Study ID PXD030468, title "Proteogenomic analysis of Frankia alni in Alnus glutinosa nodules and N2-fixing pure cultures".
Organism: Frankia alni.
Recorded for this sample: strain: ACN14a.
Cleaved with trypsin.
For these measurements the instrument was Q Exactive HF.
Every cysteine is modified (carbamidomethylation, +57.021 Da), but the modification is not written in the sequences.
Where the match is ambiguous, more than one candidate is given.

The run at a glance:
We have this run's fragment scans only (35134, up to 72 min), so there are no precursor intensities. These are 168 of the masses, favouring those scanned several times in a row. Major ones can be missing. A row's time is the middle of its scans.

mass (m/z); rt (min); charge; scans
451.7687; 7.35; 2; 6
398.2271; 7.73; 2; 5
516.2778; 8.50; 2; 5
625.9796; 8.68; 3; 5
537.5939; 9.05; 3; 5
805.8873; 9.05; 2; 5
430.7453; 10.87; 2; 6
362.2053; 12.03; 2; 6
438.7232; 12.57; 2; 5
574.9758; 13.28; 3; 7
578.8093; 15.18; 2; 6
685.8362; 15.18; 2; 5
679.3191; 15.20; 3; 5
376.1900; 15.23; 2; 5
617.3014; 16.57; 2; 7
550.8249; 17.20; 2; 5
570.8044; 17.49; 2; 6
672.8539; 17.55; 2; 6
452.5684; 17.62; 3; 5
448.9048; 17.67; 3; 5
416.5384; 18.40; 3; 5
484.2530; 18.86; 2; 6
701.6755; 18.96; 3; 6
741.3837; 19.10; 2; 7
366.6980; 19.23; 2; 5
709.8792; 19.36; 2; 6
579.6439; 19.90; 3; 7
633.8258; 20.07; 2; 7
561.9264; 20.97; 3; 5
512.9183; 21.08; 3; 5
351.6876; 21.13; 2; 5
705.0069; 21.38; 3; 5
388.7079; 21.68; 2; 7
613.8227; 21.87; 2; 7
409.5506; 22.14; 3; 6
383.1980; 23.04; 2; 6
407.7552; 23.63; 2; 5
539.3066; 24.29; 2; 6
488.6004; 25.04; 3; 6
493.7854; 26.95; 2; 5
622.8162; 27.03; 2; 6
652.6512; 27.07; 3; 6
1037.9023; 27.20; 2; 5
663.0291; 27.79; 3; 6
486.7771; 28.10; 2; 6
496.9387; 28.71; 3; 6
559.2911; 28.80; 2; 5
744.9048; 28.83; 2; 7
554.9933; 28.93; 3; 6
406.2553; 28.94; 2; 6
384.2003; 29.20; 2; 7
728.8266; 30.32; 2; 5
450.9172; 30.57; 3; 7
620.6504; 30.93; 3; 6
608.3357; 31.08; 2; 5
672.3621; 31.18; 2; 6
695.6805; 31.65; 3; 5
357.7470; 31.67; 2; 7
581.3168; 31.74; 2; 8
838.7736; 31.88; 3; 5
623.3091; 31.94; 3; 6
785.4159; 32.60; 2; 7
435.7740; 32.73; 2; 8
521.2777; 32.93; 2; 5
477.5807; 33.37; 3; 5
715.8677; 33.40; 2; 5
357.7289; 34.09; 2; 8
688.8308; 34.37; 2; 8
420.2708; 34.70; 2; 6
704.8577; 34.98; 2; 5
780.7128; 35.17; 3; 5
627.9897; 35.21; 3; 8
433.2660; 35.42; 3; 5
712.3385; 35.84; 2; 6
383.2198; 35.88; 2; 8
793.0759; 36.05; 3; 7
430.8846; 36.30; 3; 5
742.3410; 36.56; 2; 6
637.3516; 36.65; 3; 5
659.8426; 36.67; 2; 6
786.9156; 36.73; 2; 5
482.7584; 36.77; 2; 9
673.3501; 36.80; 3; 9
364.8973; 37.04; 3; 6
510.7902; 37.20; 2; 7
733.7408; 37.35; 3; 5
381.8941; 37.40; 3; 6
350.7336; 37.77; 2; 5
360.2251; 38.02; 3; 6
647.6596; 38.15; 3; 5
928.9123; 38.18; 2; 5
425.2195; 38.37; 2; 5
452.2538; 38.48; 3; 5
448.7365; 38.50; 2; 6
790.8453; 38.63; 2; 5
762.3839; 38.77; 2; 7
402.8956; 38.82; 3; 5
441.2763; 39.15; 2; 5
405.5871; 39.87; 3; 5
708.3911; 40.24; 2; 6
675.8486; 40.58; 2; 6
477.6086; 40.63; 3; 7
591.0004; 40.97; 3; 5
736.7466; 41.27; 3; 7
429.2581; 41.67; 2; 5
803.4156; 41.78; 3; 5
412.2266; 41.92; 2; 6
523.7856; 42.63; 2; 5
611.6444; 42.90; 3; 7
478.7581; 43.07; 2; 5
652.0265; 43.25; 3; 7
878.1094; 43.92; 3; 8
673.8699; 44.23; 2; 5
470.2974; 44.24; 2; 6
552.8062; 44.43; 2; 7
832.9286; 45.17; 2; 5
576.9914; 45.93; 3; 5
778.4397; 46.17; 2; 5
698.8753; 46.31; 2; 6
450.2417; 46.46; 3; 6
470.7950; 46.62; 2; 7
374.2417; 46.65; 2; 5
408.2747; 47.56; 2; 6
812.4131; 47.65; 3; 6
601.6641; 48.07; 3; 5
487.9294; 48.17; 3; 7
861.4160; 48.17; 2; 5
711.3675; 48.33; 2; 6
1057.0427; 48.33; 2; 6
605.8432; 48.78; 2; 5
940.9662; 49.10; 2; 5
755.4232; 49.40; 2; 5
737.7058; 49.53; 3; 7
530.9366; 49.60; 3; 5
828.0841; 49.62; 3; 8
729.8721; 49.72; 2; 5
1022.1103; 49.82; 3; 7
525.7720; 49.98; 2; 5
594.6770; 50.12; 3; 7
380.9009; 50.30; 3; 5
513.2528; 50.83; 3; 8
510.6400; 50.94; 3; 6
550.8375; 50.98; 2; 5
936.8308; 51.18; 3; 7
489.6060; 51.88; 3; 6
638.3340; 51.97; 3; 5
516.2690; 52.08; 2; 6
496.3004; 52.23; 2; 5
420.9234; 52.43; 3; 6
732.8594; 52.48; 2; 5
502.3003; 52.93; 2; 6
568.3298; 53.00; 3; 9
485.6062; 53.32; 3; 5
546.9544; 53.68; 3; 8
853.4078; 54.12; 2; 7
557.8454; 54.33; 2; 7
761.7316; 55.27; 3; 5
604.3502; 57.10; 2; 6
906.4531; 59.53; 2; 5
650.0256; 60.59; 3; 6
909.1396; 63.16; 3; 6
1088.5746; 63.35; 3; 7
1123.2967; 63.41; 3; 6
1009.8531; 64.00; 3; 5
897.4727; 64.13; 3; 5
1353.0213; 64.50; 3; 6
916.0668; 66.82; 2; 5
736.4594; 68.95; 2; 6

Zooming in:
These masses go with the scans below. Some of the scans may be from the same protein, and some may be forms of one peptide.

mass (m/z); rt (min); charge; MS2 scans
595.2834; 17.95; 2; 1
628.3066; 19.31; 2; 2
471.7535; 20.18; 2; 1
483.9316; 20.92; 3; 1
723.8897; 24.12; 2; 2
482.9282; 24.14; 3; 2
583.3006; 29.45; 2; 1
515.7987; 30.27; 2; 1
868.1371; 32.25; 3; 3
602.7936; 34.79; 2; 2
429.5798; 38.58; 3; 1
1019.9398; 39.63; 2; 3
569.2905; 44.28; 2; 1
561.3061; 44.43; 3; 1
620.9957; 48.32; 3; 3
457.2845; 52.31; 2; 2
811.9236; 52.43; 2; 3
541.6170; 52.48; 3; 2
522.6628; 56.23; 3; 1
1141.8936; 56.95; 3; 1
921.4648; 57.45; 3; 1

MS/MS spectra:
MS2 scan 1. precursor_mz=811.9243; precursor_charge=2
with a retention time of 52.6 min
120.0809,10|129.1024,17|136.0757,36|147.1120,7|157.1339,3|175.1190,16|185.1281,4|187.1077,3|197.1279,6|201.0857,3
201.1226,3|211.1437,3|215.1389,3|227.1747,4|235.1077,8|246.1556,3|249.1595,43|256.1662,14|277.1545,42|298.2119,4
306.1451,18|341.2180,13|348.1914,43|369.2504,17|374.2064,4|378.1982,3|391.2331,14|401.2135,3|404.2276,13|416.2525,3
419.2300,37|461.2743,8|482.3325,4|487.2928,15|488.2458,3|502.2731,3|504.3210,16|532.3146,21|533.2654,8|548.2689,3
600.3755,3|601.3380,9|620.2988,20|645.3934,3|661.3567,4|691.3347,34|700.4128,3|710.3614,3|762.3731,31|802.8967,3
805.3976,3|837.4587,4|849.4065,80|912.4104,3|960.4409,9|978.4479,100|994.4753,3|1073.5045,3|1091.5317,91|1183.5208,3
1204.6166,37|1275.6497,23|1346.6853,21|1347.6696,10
Top hit: LYAALLESAASESAAR (99%)
Fragment annotation: 175.1190 (y1), 246.1556 (y2), 404.2276 (y4), 533.2654 (y5), 620.2988 (y6), 691.3347 (y7), 762.3731 (y8), 849.4065 (y9), 978.4479 (y10), 1091.5317 (y11), 1204.6166 (y12), 1275.6497 (y13), 1346.6853 (y14), 277.1545 (b2), 348.1914 (b3), 419.2300 (b4), 532.3146 (b5), 645.3934 (b6), 960.4409 (y10-18), 401.2135 (b4-18), 249.1595 (a2), 391.2331 (a4), 504.3210 (a5), 157.1339 (AL-28 internal), 185.1281 (AL internal), 227.1747 (LL internal), 235.1077 (YA internal), 256.1662 (AAL internal), 298.2119 (ALL internal), 306.1451 (YAA internal), 369.2504 (AALL internal), 136.0757 (imm Y)

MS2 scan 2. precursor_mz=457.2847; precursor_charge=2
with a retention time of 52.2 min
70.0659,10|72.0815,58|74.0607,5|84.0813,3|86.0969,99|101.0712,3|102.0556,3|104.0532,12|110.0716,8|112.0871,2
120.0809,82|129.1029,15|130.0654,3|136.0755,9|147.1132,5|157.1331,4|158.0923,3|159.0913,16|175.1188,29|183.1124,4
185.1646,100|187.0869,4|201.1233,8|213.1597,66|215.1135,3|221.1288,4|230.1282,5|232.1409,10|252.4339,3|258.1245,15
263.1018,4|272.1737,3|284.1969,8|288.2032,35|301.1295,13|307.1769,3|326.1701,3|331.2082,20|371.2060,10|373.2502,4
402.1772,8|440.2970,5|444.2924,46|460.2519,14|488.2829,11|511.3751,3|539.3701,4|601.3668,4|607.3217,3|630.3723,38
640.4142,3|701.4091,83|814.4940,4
Top hit: VLAWIVGR (99%)
Fragment annotation: 175.1188 (y1), 232.1409 (y2), 331.2082 (y3), 444.2924 (y4), 630.3723 (y5), 701.4091 (y6), 814.4940 (y7), 213.1597 (b2), 284.1969 (b3), 158.0923 (y1-17), 215.1135 (y2-17), 307.1769 (y5-17^2), 185.1646 (a2), 230.1282 (AW-28 internal), 258.1245 (AW internal), 371.2060 (LAW internal), 72.0815 (imm V), 86.0969 (imm L/I), 112.0871 (imm R-17), 159.0913 (imm W)

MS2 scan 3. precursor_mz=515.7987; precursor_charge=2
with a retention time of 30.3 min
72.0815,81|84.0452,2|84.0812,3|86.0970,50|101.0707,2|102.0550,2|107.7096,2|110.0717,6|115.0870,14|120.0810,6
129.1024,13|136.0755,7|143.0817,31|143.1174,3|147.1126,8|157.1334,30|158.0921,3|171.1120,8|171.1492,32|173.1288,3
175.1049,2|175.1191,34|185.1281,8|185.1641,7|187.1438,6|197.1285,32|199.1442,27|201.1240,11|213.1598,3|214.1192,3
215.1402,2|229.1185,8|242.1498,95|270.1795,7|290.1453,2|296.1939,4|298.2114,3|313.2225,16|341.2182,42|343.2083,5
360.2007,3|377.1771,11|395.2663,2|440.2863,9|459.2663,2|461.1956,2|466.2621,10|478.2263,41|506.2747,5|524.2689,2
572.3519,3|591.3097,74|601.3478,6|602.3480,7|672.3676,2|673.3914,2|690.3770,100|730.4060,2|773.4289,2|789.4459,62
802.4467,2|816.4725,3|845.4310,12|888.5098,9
Top hit: AAVVVITSDR (99%)
Fragment annotation: 175.1191 (y1), 290.1453 (y2), 377.1771 (y3), 478.2263 (y4), 591.3097 (y5), 690.3770 (y6), 789.4459 (y7), 888.5098 (y8), 143.0817 (b2), 242.1498 (b3), 341.2182 (b4), 440.2863 (b5), 158.0921 (y1-17), 461.1956 (y4-17), 672.3676 (y6-18), 115.0870 (a2), 313.2225 (a4), 143.1174 (AV-28 internal), 171.1120 (AV internal), 171.1492 (VV-28 internal), 185.1641 (VI-28 internal), 187.1438 (IT-28 internal), 197.1285 (IT-18 internal), 199.1442 (VV internal), 213.1598 (VI internal), 215.1402 (IT internal), 270.1795 (AVV internal), 298.2114 (VVV internal), 72.0815 (imm V), 86.0970 (imm L/I)

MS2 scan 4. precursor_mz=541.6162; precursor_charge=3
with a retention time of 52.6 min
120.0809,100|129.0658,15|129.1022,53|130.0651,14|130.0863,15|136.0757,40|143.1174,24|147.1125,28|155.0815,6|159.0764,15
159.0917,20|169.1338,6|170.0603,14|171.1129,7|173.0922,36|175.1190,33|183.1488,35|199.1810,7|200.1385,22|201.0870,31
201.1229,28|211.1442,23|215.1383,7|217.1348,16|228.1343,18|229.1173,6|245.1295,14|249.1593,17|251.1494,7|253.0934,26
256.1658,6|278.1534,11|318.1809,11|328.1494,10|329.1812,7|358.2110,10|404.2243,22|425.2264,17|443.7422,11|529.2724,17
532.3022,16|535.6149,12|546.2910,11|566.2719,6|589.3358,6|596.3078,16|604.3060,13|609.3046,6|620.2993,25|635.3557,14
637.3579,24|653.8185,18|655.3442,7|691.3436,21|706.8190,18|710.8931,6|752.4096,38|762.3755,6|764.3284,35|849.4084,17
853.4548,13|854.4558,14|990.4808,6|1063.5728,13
Same neutral mass as scan 1, in a different charge state and at about the same time. Shared peaks include scan 1's y1, y4, y6, y7, y8 and y9.
Top hit: LYAALLESAASESAAR (90%)
Fragment annotation: 175.1190 (y1), 404.2243 (y4), 620.2993 (y6), 691.3436 (y7), 762.3755 (y8), 849.4084 (y9), 249.1593 (a2), 535.6149 (p-18^3), 136.0757 (imm Y)

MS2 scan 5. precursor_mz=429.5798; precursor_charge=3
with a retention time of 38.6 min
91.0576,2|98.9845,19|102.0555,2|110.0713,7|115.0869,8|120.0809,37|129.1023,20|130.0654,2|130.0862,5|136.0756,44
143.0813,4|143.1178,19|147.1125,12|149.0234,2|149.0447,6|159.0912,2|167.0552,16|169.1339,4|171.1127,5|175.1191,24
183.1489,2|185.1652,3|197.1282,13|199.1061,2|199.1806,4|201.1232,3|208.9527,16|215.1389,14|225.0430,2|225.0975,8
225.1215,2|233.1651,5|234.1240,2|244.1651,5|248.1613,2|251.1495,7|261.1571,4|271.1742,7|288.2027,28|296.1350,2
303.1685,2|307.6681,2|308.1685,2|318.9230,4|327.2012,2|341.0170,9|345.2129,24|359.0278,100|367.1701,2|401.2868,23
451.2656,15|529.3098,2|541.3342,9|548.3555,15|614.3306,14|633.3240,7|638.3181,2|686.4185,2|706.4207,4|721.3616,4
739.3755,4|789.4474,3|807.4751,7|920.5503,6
Top hit: AASHLTGTFLLR (99%)
Fragment annotation: 175.1191 (y1), 288.2027 (y2), 401.2868 (y3), 548.3555 (y4), 706.4207 (y6), 807.4751 (y7), 920.5503 (y8), 529.3098 (y9^2), 143.0813 (b2), 367.1701 (b4), 638.3181 (b7), 739.3755 (b8), 271.1742 (y2-17), 789.4474 (y7-18), 721.3616 (b8-18), 115.0869 (a2), 296.1350 (ASH internal), 110.0713 (imm H), 120.0809 (imm F)

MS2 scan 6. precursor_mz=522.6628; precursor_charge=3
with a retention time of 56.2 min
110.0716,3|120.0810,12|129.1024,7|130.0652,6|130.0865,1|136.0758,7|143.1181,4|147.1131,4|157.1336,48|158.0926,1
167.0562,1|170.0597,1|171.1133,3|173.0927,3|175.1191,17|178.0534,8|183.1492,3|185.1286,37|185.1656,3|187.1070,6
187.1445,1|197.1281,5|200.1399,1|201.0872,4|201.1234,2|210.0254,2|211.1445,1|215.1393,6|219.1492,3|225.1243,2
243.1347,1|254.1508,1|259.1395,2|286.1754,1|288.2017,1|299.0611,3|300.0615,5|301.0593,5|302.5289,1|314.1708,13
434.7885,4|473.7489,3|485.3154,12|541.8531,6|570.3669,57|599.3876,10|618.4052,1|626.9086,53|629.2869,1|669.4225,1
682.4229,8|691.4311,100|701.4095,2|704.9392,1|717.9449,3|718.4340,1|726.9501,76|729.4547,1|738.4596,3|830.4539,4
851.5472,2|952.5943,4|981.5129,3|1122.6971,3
Top hit: LAELGLTLRPLLTR (99%)
Fragment annotation: 175.1191 (y1), 599.3876 (y5), 434.7885 (y7^2), 485.3154 (y8^2), 541.8531 (y9^2), 570.3669 (y10^2), 626.9086 (y11^2), 691.4311 (y12^2), 726.9501 (y13^2), 185.1286 (b2), 314.1708 (b3), 158.0926 (y1-17), 259.1395 (y2-17), 738.4596 (y6-17), 851.5472 (y7-17), 952.5943 (y8-17), 1122.6971 (y10-17), 682.4229 (y12-18^2), 717.9449 (y13-18^2), 718.4340 (y13-17^2), 157.1336 (a2), 286.1754 (a3), 143.1181 (LG-28 internal), 171.1133 (LG internal), 173.0927 (AE-28 internal), 183.1492 (PL-28 internal), 187.1445 (LT-28 internal), 197.1281 (LT-18 internal), 201.0872 (AE internal), 211.1445 (PL internal), 215.1393 (LT internal), 225.1243 (EL-18 internal), 243.1347 (EL internal)

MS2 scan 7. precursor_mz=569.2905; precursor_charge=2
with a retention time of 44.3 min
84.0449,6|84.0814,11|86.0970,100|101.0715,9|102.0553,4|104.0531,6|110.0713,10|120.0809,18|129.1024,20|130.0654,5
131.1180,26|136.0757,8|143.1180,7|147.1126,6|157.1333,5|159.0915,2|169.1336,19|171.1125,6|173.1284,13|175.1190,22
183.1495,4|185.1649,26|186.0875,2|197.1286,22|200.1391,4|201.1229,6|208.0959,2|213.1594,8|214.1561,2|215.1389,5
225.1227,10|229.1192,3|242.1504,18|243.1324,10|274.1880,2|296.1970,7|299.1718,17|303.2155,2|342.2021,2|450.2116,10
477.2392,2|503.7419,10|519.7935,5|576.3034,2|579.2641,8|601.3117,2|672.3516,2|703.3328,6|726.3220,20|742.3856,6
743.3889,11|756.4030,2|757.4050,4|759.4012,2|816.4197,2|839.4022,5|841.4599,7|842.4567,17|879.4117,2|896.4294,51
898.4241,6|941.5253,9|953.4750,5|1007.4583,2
Top hit: LQGLFEGSMR (99%)
Fragment annotation: 175.1190 (y1), 450.2116 (y4), 579.2641 (y5), 726.3220 (y6), 839.4022 (y7), 896.4294 (y8), 242.1504 (b2), 299.1718 (b3), 879.4117 (y8-17), 1007.4583 (y9-17), 503.7419 (y9-18^2), 225.1227 (b2-17), 214.1561 (a2), 143.1180 (GL-28 internal), 171.1125 (GL internal), 186.0875 (QG internal), 84.0449 (imm E-18), 86.0970 (imm L/I), 101.0715 (imm Q), 102.0553 (imm E), 104.0531 (imm M), 120.0809 (imm F)

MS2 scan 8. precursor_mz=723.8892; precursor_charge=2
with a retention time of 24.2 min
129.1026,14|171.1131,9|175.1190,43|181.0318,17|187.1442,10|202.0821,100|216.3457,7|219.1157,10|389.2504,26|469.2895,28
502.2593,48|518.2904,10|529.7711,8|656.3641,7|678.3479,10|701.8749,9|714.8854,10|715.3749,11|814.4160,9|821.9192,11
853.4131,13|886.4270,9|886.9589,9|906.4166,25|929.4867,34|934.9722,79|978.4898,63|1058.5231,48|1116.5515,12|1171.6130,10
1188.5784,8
Top hit: VAAARPYAEEITR (99%)
Fragment annotation: 175.1190 (y1), 389.2504 (y3), 518.2904 (y4), 978.4898 (y8), 171.1131 (b2), 469.2895 (b5), 929.4867 (b9), 1058.5231 (b10), 529.7711 (b10^2), 1171.6130 (b11), 714.8854 (p-18^2), 715.3749 (p-17^2)

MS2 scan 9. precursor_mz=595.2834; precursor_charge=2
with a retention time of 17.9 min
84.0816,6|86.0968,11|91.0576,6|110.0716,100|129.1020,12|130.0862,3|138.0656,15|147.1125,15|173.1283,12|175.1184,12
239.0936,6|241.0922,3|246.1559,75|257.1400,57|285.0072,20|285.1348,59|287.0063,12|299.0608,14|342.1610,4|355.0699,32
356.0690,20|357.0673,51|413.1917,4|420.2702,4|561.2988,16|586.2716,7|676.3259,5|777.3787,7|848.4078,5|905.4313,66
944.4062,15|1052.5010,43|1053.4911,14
Top hit: HFGATDTVDAR (99%)
Fragment annotation: 175.1184 (y1), 246.1559 (y2), 561.2988 (y5), 676.3259 (y6), 777.3787 (y7), 848.4078 (y8), 905.4313 (y9), 1052.5010 (y10), 285.1348 (b2), 342.1610 (b3), 413.1917 (b4), 944.4062 (b9), 257.1400 (a2), 586.2716 (p-18^2), 110.0716 (imm H)

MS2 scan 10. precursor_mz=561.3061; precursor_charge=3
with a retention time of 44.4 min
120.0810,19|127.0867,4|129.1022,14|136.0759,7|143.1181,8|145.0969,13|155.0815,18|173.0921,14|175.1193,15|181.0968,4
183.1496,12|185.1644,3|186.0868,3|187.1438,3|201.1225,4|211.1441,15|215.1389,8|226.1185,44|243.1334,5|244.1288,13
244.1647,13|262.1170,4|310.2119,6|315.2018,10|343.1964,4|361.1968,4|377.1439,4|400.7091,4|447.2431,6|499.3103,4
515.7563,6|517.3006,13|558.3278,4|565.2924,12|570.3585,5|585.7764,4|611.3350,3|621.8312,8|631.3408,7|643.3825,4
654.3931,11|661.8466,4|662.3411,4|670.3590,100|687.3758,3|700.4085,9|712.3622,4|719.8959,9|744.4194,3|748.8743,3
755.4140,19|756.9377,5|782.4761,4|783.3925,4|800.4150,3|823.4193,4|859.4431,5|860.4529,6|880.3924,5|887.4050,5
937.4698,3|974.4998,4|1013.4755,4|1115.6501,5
Top hit: ATAVPLVTEAPDWRR (99%)
Fragment annotation: 175.1193 (y1), 517.3006 (y3), 800.4150 (y6), 400.7091 (y6^2), 515.7563 (y8^2), 565.2924 (y9^2), 621.8312 (y10^2), 670.3590 (y11^2), 719.8959 (y12^2), 755.4140 (y13^2), 173.0921 (b2), 244.1288 (b3), 343.1964 (b4), 712.3622 (y5-17), 783.3925 (y6-17), 1013.4755 (y8-17), 661.8466 (y11-17^2), 155.0815 (b2-18), 226.1185 (b3-18), 145.0969 (a2), 315.2018 (a4), 183.1496 (PL-28 internal), 201.1225 (VT internal), 211.1441 (PL internal), 310.2119 (VPL internal), 611.3350 (PLVTEA internal)

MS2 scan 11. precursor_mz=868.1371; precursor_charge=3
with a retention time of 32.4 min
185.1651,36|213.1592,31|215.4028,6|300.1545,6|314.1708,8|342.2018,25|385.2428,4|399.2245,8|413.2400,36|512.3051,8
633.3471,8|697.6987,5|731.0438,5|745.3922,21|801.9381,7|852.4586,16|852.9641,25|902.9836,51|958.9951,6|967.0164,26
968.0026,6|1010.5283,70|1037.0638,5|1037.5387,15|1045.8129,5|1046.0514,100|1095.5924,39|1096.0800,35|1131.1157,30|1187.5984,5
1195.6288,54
Top hit: VIEAVASQTTISHPLTTERPQPAR (90%)
Fragment annotation: 633.3471 (y11^2), 745.3922 (y13^2), 801.9381 (y14^2), 852.4586 (y15^2), 902.9836 (y16^2), 967.0164 (y17^2), 1010.5283 (y18^2), 1046.0514 (y19^2), 1095.5924 (y20^2), 1131.1157 (y21^2), 1195.6288 (y22^2), 213.1592 (b2), 342.2018 (b3), 413.2400 (b4), 512.3051 (b5), 1037.5387 (y9-18), 1037.0638 (y19-18^2), 185.1651 (a2), 385.2428 (a4), 300.1545 (EAV internal), 314.1708 (IEA internal), 852.9641 (y15^2+i)

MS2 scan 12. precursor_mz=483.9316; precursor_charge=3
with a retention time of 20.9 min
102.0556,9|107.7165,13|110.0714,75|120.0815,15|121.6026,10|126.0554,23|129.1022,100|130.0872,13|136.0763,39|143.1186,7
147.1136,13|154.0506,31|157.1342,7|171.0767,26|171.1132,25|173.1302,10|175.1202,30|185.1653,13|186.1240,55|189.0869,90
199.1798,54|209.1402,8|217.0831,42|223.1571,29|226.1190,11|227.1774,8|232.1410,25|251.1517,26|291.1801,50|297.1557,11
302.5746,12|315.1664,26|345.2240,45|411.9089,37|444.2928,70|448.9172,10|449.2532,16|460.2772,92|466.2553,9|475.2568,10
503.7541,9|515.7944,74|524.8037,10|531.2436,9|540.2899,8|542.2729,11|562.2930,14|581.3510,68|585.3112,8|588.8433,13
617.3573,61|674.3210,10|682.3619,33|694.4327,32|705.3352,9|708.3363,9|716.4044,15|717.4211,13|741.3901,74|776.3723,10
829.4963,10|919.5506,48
Top hit: SEGKEPQLHVIGR (99%)
Fragment annotation: 175.1202 (y1), 232.1410 (y2), 345.2240 (y3), 444.2928 (y4), 581.3510 (y5), 291.1801 (y5^2), 694.4327 (y6), 919.5506 (y8), 460.2772 (y8^2), 524.8037 (y9^2), 588.8433 (y10^2), 617.3573 (y11^2), 411.9089 (y11^3), 217.0831 (b2), 531.2436 (b5), 503.7541 (b9^2), 515.7944 (y9-18^2), 189.0869 (a2), 143.1186 (IG-28 internal), 171.1132 (IG internal), 186.1240 (GK internal), 223.1571 (LH-28 internal), 226.1190 (PQ internal), 251.1517 (LH internal), 297.1557 (EGK-18 internal), 315.1664 (EGK internal), 102.0556 (imm E), 110.0714 (imm H)

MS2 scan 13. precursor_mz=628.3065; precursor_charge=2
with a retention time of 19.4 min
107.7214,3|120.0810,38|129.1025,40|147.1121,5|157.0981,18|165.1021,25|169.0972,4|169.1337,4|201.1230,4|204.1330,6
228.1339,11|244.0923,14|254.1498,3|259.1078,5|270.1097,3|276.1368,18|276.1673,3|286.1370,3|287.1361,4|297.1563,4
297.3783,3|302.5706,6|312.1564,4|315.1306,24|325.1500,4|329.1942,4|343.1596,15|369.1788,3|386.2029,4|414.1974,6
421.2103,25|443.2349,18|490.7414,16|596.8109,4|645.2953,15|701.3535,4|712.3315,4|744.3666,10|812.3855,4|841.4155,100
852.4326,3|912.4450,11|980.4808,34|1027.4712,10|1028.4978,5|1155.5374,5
Top hit: no confident match

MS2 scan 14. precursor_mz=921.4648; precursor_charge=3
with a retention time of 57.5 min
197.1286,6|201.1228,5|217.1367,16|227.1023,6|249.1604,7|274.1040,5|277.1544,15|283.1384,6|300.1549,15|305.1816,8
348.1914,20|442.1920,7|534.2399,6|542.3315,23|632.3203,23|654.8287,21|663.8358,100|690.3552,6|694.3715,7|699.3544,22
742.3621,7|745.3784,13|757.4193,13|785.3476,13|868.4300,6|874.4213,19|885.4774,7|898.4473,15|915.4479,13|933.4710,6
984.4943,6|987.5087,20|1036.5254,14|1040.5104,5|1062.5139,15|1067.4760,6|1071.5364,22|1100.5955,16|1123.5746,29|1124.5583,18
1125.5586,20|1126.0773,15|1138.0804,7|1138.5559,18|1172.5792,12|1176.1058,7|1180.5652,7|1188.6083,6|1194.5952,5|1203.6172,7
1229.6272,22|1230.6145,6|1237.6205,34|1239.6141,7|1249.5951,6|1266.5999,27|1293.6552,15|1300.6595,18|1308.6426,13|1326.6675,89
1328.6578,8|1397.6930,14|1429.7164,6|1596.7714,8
Top hit: LYAVNPEAGFFGVAPGTGEQTNPNAIK (99%)
Fragment annotation: 542.3315 (y5), 757.4193 (y7), 885.4774 (y8), 1071.5364 (y10), 1172.5792 (y11), 1229.6272 (y12), 1326.6675 (y13), 663.8358 (y13^2), 1397.6930 (y14), 699.3544 (y14^2), 277.1544 (b2), 348.1914 (b3), 915.4479 (b9), 1062.5139 (b10), 1266.5999 (b12), 1308.6426 (y13-18), 654.8287 (y13-18^2), 690.3552 (y14-18^2), 898.4473 (b9-17), 1249.5951 (b12-17), 249.1604 (a2), 227.1023 (PE internal), 283.1384 (PNA internal), 442.1920 (PGTGE internal)

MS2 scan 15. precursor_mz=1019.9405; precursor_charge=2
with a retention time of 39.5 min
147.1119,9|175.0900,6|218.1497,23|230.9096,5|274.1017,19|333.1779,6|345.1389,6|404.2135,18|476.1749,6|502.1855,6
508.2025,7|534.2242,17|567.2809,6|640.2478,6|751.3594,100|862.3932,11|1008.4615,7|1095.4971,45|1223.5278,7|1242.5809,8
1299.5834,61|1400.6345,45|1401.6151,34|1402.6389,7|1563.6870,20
Top hit: AMSGEYTGFSEQPSYADAK (99%)
Fragment annotation: 147.1119 (y1), 218.1497 (y2), 333.1779 (y3), 404.2135 (y4), 567.2809 (y5), 751.3594 (y7), 1008.4615 (y9), 1095.4971 (y10), 1242.5809 (y11), 1299.5834 (y12), 1400.6345 (y13), 1563.6870 (y14), 476.1749 (b5), 862.3932 (y8-17), 175.0900 (a2), 274.1017 (SGE internal), 345.1389 (SEQ internal)

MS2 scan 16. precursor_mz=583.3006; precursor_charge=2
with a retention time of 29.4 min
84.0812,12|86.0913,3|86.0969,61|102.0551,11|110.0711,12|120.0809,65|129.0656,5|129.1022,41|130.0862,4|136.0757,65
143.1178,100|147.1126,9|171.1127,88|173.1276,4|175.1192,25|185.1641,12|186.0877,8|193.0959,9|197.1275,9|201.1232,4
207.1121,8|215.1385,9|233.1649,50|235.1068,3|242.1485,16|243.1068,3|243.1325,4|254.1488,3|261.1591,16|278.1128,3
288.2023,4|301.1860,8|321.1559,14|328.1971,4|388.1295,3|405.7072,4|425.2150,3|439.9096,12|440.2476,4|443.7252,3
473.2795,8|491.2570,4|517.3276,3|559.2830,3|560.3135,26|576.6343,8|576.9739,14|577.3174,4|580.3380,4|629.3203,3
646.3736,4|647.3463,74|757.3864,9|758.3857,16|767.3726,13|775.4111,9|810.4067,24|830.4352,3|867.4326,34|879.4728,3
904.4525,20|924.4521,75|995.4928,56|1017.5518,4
Top hit: GLAGGYSSNALR (99%)
Fragment annotation: 175.1192 (y1), 288.2023 (y2), 473.2795 (y4), 560.3135 (y5), 647.3463 (y6), 810.4067 (y7), 405.7072 (y7^2), 867.4326 (y8), 924.4521 (y9), 995.4928 (y10), 171.1127 (b2), 242.1485 (b3), 425.2150 (y8-18^2), 143.1178 (a2), 129.0656 (AG internal), 186.0877 (NA internal), 278.1128 (GGY internal), 86.0969 (imm L/I), 136.0757 (imm Y)

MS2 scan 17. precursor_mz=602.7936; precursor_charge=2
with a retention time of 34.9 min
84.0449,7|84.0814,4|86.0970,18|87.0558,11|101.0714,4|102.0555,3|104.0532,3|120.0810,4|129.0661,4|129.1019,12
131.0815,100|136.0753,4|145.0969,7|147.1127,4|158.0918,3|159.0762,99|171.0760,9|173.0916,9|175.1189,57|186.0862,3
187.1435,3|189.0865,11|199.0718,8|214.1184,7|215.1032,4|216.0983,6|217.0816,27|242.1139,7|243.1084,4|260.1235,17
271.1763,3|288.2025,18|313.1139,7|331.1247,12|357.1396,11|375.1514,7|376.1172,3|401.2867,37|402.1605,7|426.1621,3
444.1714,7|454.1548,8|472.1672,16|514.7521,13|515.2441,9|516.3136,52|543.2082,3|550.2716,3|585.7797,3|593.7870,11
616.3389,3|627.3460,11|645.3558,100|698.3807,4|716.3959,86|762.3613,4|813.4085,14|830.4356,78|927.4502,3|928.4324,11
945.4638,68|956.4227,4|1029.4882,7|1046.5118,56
Top hit: SATDNAEDLIR (99%)
Fragment annotation: 175.1189 (y1), 288.2025 (y2), 401.2867 (y3), 516.3136 (y4), 645.3558 (y5), 716.3959 (y6), 830.4356 (y7), 945.4638 (y8), 1046.5118 (y9), 159.0762 (b2), 260.1235 (b3), 375.1514 (b4), 158.0918 (y1-17), 271.1763 (y2-17), 627.3460 (y5-18), 698.3807 (y6-18), 813.4085 (y7-17), 927.4502 (y8-18), 928.4324 (y8-17), 1029.4882 (y9-17), 514.7521 (y9-18^2), 515.2441 (y9-17^2), 550.2716 (y10-18^2), 242.1139 (b3-18), 357.1396 (b4-18), 472.1672 (b5-17), 543.2082 (b6-17), 131.0815 (a2), 593.7870 (p-18^2), 145.0969 (AT-28 internal), 173.0916 (AT internal), 186.0862 (NA internal), 189.0865 (TD-28 internal), 199.0718 (TD-18 internal), 217.0816 (TD internal), 313.1139 (TDN-18 internal), 331.1247 (TDN internal), 402.1605 (ATDN internal), 84.0449 (imm E-18), 86.0970 (imm L/I), 87.0558 (imm N), 102.0555 (imm E)

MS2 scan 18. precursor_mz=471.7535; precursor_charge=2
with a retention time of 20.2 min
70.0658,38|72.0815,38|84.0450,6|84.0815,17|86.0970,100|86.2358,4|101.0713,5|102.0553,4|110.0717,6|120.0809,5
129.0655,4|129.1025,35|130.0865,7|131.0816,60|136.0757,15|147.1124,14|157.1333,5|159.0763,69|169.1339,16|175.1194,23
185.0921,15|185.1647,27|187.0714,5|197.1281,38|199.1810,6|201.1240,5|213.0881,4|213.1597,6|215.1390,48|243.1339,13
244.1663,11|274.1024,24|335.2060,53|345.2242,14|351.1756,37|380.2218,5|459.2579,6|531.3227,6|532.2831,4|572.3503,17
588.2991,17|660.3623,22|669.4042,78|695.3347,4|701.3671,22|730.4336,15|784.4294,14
Top hit: SADPVQAVR (98%)
Fragment annotation: 175.1194 (y1), 345.2242 (y3), 572.3503 (y5), 669.4042 (y6), 335.2060 (y6^2), 784.4294 (y7), 159.0763 (b2), 274.1024 (b3), 131.0816 (a2), 169.1339 (PV-28 internal), 185.0921 (DP-28 internal), 187.0714 (AD internal), 197.1281 (PV internal), 213.0881 (DP internal), 70.0658 (imm P), 72.0815 (imm V), 84.0450 (imm Q-17), 101.0713 (imm Q)

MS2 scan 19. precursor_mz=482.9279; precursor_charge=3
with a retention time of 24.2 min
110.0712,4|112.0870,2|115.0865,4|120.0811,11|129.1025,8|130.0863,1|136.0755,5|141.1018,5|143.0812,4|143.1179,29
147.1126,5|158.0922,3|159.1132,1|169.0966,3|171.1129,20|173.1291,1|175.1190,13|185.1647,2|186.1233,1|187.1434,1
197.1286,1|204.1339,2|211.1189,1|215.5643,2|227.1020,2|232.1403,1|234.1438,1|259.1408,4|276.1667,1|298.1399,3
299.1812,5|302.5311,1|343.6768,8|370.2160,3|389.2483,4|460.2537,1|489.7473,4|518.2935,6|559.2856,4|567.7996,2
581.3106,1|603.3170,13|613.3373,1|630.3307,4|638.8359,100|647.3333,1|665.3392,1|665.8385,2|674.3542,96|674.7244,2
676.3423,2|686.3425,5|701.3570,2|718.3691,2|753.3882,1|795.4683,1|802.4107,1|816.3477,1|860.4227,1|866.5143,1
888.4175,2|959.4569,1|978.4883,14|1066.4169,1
Same neutral mass as scan 8, at another charge and at about the same time. Shared peaks include scan 8's b2, y1, y3, y4 and y8.
Top hit: VAAARPYAEEITR (99%)
Fragment annotation: 175.1190 (y1), 276.1667 (y2), 389.2483 (y3), 518.2935 (y4), 647.3333 (y5), 718.3691 (y6), 978.4883 (y8), 489.7473 (y8^2), 567.7996 (y9^2), 603.3170 (y10^2), 638.8359 (y11^2), 674.3542 (y12^2), 171.1129 (b2), 158.0922 (y1-17), 259.1408 (y2-17), 186.1233 (y3-18^2), 559.2856 (y9-17^2), 665.8385 (y12-17^2), 143.1179 (a2), 115.0865 (AA-28 internal), 143.0812 (AA internal), 299.1812 (AAR internal), 112.0870 (imm R-17), 136.0755 (imm Y)

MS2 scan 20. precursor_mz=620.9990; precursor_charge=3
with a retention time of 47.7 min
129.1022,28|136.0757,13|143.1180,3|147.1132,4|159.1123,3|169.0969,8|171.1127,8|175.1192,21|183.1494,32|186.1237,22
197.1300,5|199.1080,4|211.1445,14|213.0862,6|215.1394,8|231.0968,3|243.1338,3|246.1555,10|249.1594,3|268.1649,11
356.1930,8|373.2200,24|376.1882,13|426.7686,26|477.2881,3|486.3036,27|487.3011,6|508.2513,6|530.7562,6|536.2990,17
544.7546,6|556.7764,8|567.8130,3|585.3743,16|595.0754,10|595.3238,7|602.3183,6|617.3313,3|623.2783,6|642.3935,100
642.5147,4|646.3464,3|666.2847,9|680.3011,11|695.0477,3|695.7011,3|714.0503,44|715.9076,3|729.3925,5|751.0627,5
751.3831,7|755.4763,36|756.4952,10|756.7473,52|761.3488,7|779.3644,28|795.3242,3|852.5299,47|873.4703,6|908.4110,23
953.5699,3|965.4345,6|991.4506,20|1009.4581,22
Top hit: LEGHADGVETPLGVLPTR (99%)
Fragment annotation: 175.1192 (y1), 373.2200 (y3), 486.3036 (y4), 585.3743 (y5), 642.3935 (y6), 755.4763 (y7), 852.5299 (y8), 426.7686 (y8^2), 953.5699 (y9), 477.2881 (y9^2), 243.1338 (b2), 508.2513 (b5), 623.2783 (b6), 680.3011 (b7), 779.3644 (b8), 908.4110 (b9), 1009.4581 (b10), 356.1930 (y3-17), 991.4506 (b10-18), 544.7546 (b11-18^2), 215.1394 (a2), 143.1180 (LG-28 internal), 171.1127 (LG internal), 183.1494 (PL-28 internal), 199.1080 (TP internal), 211.1445 (PL internal), 213.0862 (ET-18 internal), 231.0968 (ET internal), 268.1649 (PLG internal)

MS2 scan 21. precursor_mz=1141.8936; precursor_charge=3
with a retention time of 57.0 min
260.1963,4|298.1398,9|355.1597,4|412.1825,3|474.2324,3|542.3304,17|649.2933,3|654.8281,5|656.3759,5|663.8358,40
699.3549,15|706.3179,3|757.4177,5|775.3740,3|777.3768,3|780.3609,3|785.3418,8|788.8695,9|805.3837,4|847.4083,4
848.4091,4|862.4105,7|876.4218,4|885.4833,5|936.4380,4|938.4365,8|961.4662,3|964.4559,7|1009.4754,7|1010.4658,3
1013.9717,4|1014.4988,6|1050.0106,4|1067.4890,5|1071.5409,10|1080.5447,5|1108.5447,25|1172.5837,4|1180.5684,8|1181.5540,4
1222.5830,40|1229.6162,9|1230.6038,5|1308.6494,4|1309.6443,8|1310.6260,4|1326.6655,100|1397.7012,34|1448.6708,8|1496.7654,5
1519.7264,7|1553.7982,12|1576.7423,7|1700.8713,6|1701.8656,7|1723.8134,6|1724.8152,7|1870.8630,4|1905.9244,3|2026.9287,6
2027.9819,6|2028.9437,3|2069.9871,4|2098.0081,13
Relative to scan 14, the neutral mass is about 661.29 Da heavier. Shared peaks include scan 14's y8, y10, y11, y12, y13, y13^2, y14 and y14^2. Moved by the same mass: that scan's b2 to 938.4365 (b8 here), b3 to 1009.4754 (b9 here), b9 to 1576.7423 (b15 here), b10 to 1723.8134 (b16 here).
Top hit: FGEDGRLYAVNPEAGFFGVAPGTGEQTNPNAIK (99%)
Fragment annotation: 260.1963 (y2), 542.3304 (y5), 656.3759 (y6), 757.4177 (y7), 885.4833 (y8), 1071.5409 (y10), 1172.5837 (y11), 1229.6162 (y12), 1326.6655 (y13), 663.8358 (y13^2), 1397.7012 (y14), 699.3549 (y14^2), 1496.7654 (y15), 1553.7982 (y16), 1700.8713 (y17), 775.3740 (b7), 938.4365 (b8), 1009.4754 (b9), 1108.5447 (b10), 1222.5830 (b11), 1448.6708 (b13), 1519.7264 (b14), 1576.7423 (b15), 788.8695 (b15^2), 1723.8134 (b16), 862.4105 (b16^2), 1870.8630 (b17), 964.4559 (b18^2), 1013.9717 (b19^2), 2098.0081 (b20), 1308.6494 (y13-18), 1309.6443 (y13-17), 654.8281 (y13-18^2), 780.3609 (b15-17^2), 1080.5447 (a10), 298.1398 (PEA internal), 355.1597 (PEAG internal), 412.1825 (NPEA internal), 1701.8656 (y17+i), 1724.8152 (b16+i)

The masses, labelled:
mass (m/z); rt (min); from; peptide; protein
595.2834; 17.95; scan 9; HFGATDTVDAR; NAD/mycothiol-dependent formaldehyde dehydrogenase (MD-FALDH) (Q0RNJ4)
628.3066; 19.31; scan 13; no label; -
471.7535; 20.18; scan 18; SADPVQAVR; NAD/mycothiol-dependent formaldehyde dehydrogenase (MD-FALDH) (Q0RNJ4)
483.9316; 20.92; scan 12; SEGKEPQLHVIGR; atpG
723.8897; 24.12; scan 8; VAAARPYAEEITR; atpG
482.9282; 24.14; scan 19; VAAARPYAEEITR; atpG
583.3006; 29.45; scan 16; GLAGGYSSNALR; atpG
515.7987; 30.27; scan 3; AAVVVITSDR; atpG
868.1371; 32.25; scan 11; VIEAVASQTTISHPLTTERPQPAR; atpG
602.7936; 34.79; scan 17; SATDNAEDLIR; atpG
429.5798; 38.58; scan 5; AASHLTGTFLLR; pyrE
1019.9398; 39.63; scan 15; AMSGEYTGFSEQPSYADAK; atpG
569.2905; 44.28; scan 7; LQGLFEGSMR; pckG
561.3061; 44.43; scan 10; ATAVPLVTEAPDWRR; pckG
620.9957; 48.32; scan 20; LEGHADGVETPLGVLPTR; pckG
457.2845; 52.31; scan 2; VLAWIVGR; pckG
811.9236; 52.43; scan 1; LYAALLESAASESAAR; atpG
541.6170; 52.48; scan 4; LYAALLESAASESAAR; atpG
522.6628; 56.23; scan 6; LAELGLTLRPLLTR; pyrE
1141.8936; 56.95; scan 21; FGEDGRLYAVNPEAGFFGVAPGTGEQTNPNAIK; pckG
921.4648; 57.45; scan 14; LYAVNPEAGFFGVAPGTGEQTNPNAIK; pckG

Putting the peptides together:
- Scans 1, 3, 4, 8, 11, 12, 15, 16, 17 and 19: 8 peptides of ATP synthase gamma chain (atpG, Q0RDB3). These scans cover residues 16-74, 85-97, 109-127, 211-226 and 232-242 of its 274 residues.
- Scans 2, 7, 10, 14, 20 and 21: 6 peptides of Phosphoenolpyruvate carboxykinase [GTP] (pckG, Q0RCJ7). These scans cover residues 113-122, 303-335, 422-436 and 521-546 of its 607 residues.
- Scans 5 and 6: 2 peptides of Orotate phosphoribosyltransferase (pyrE, Q0RRU5). These scans cover residues 13-24 and 155-168 of its 177 residues.
- Scans 9 and 18: 2 peptides of NAD/mycothiol-dependent formaldehyde dehydrogenase (MD-FALDH) (FRAAL2245, Q0RNJ4). These scans cover residues 214-233 of its 353 residues.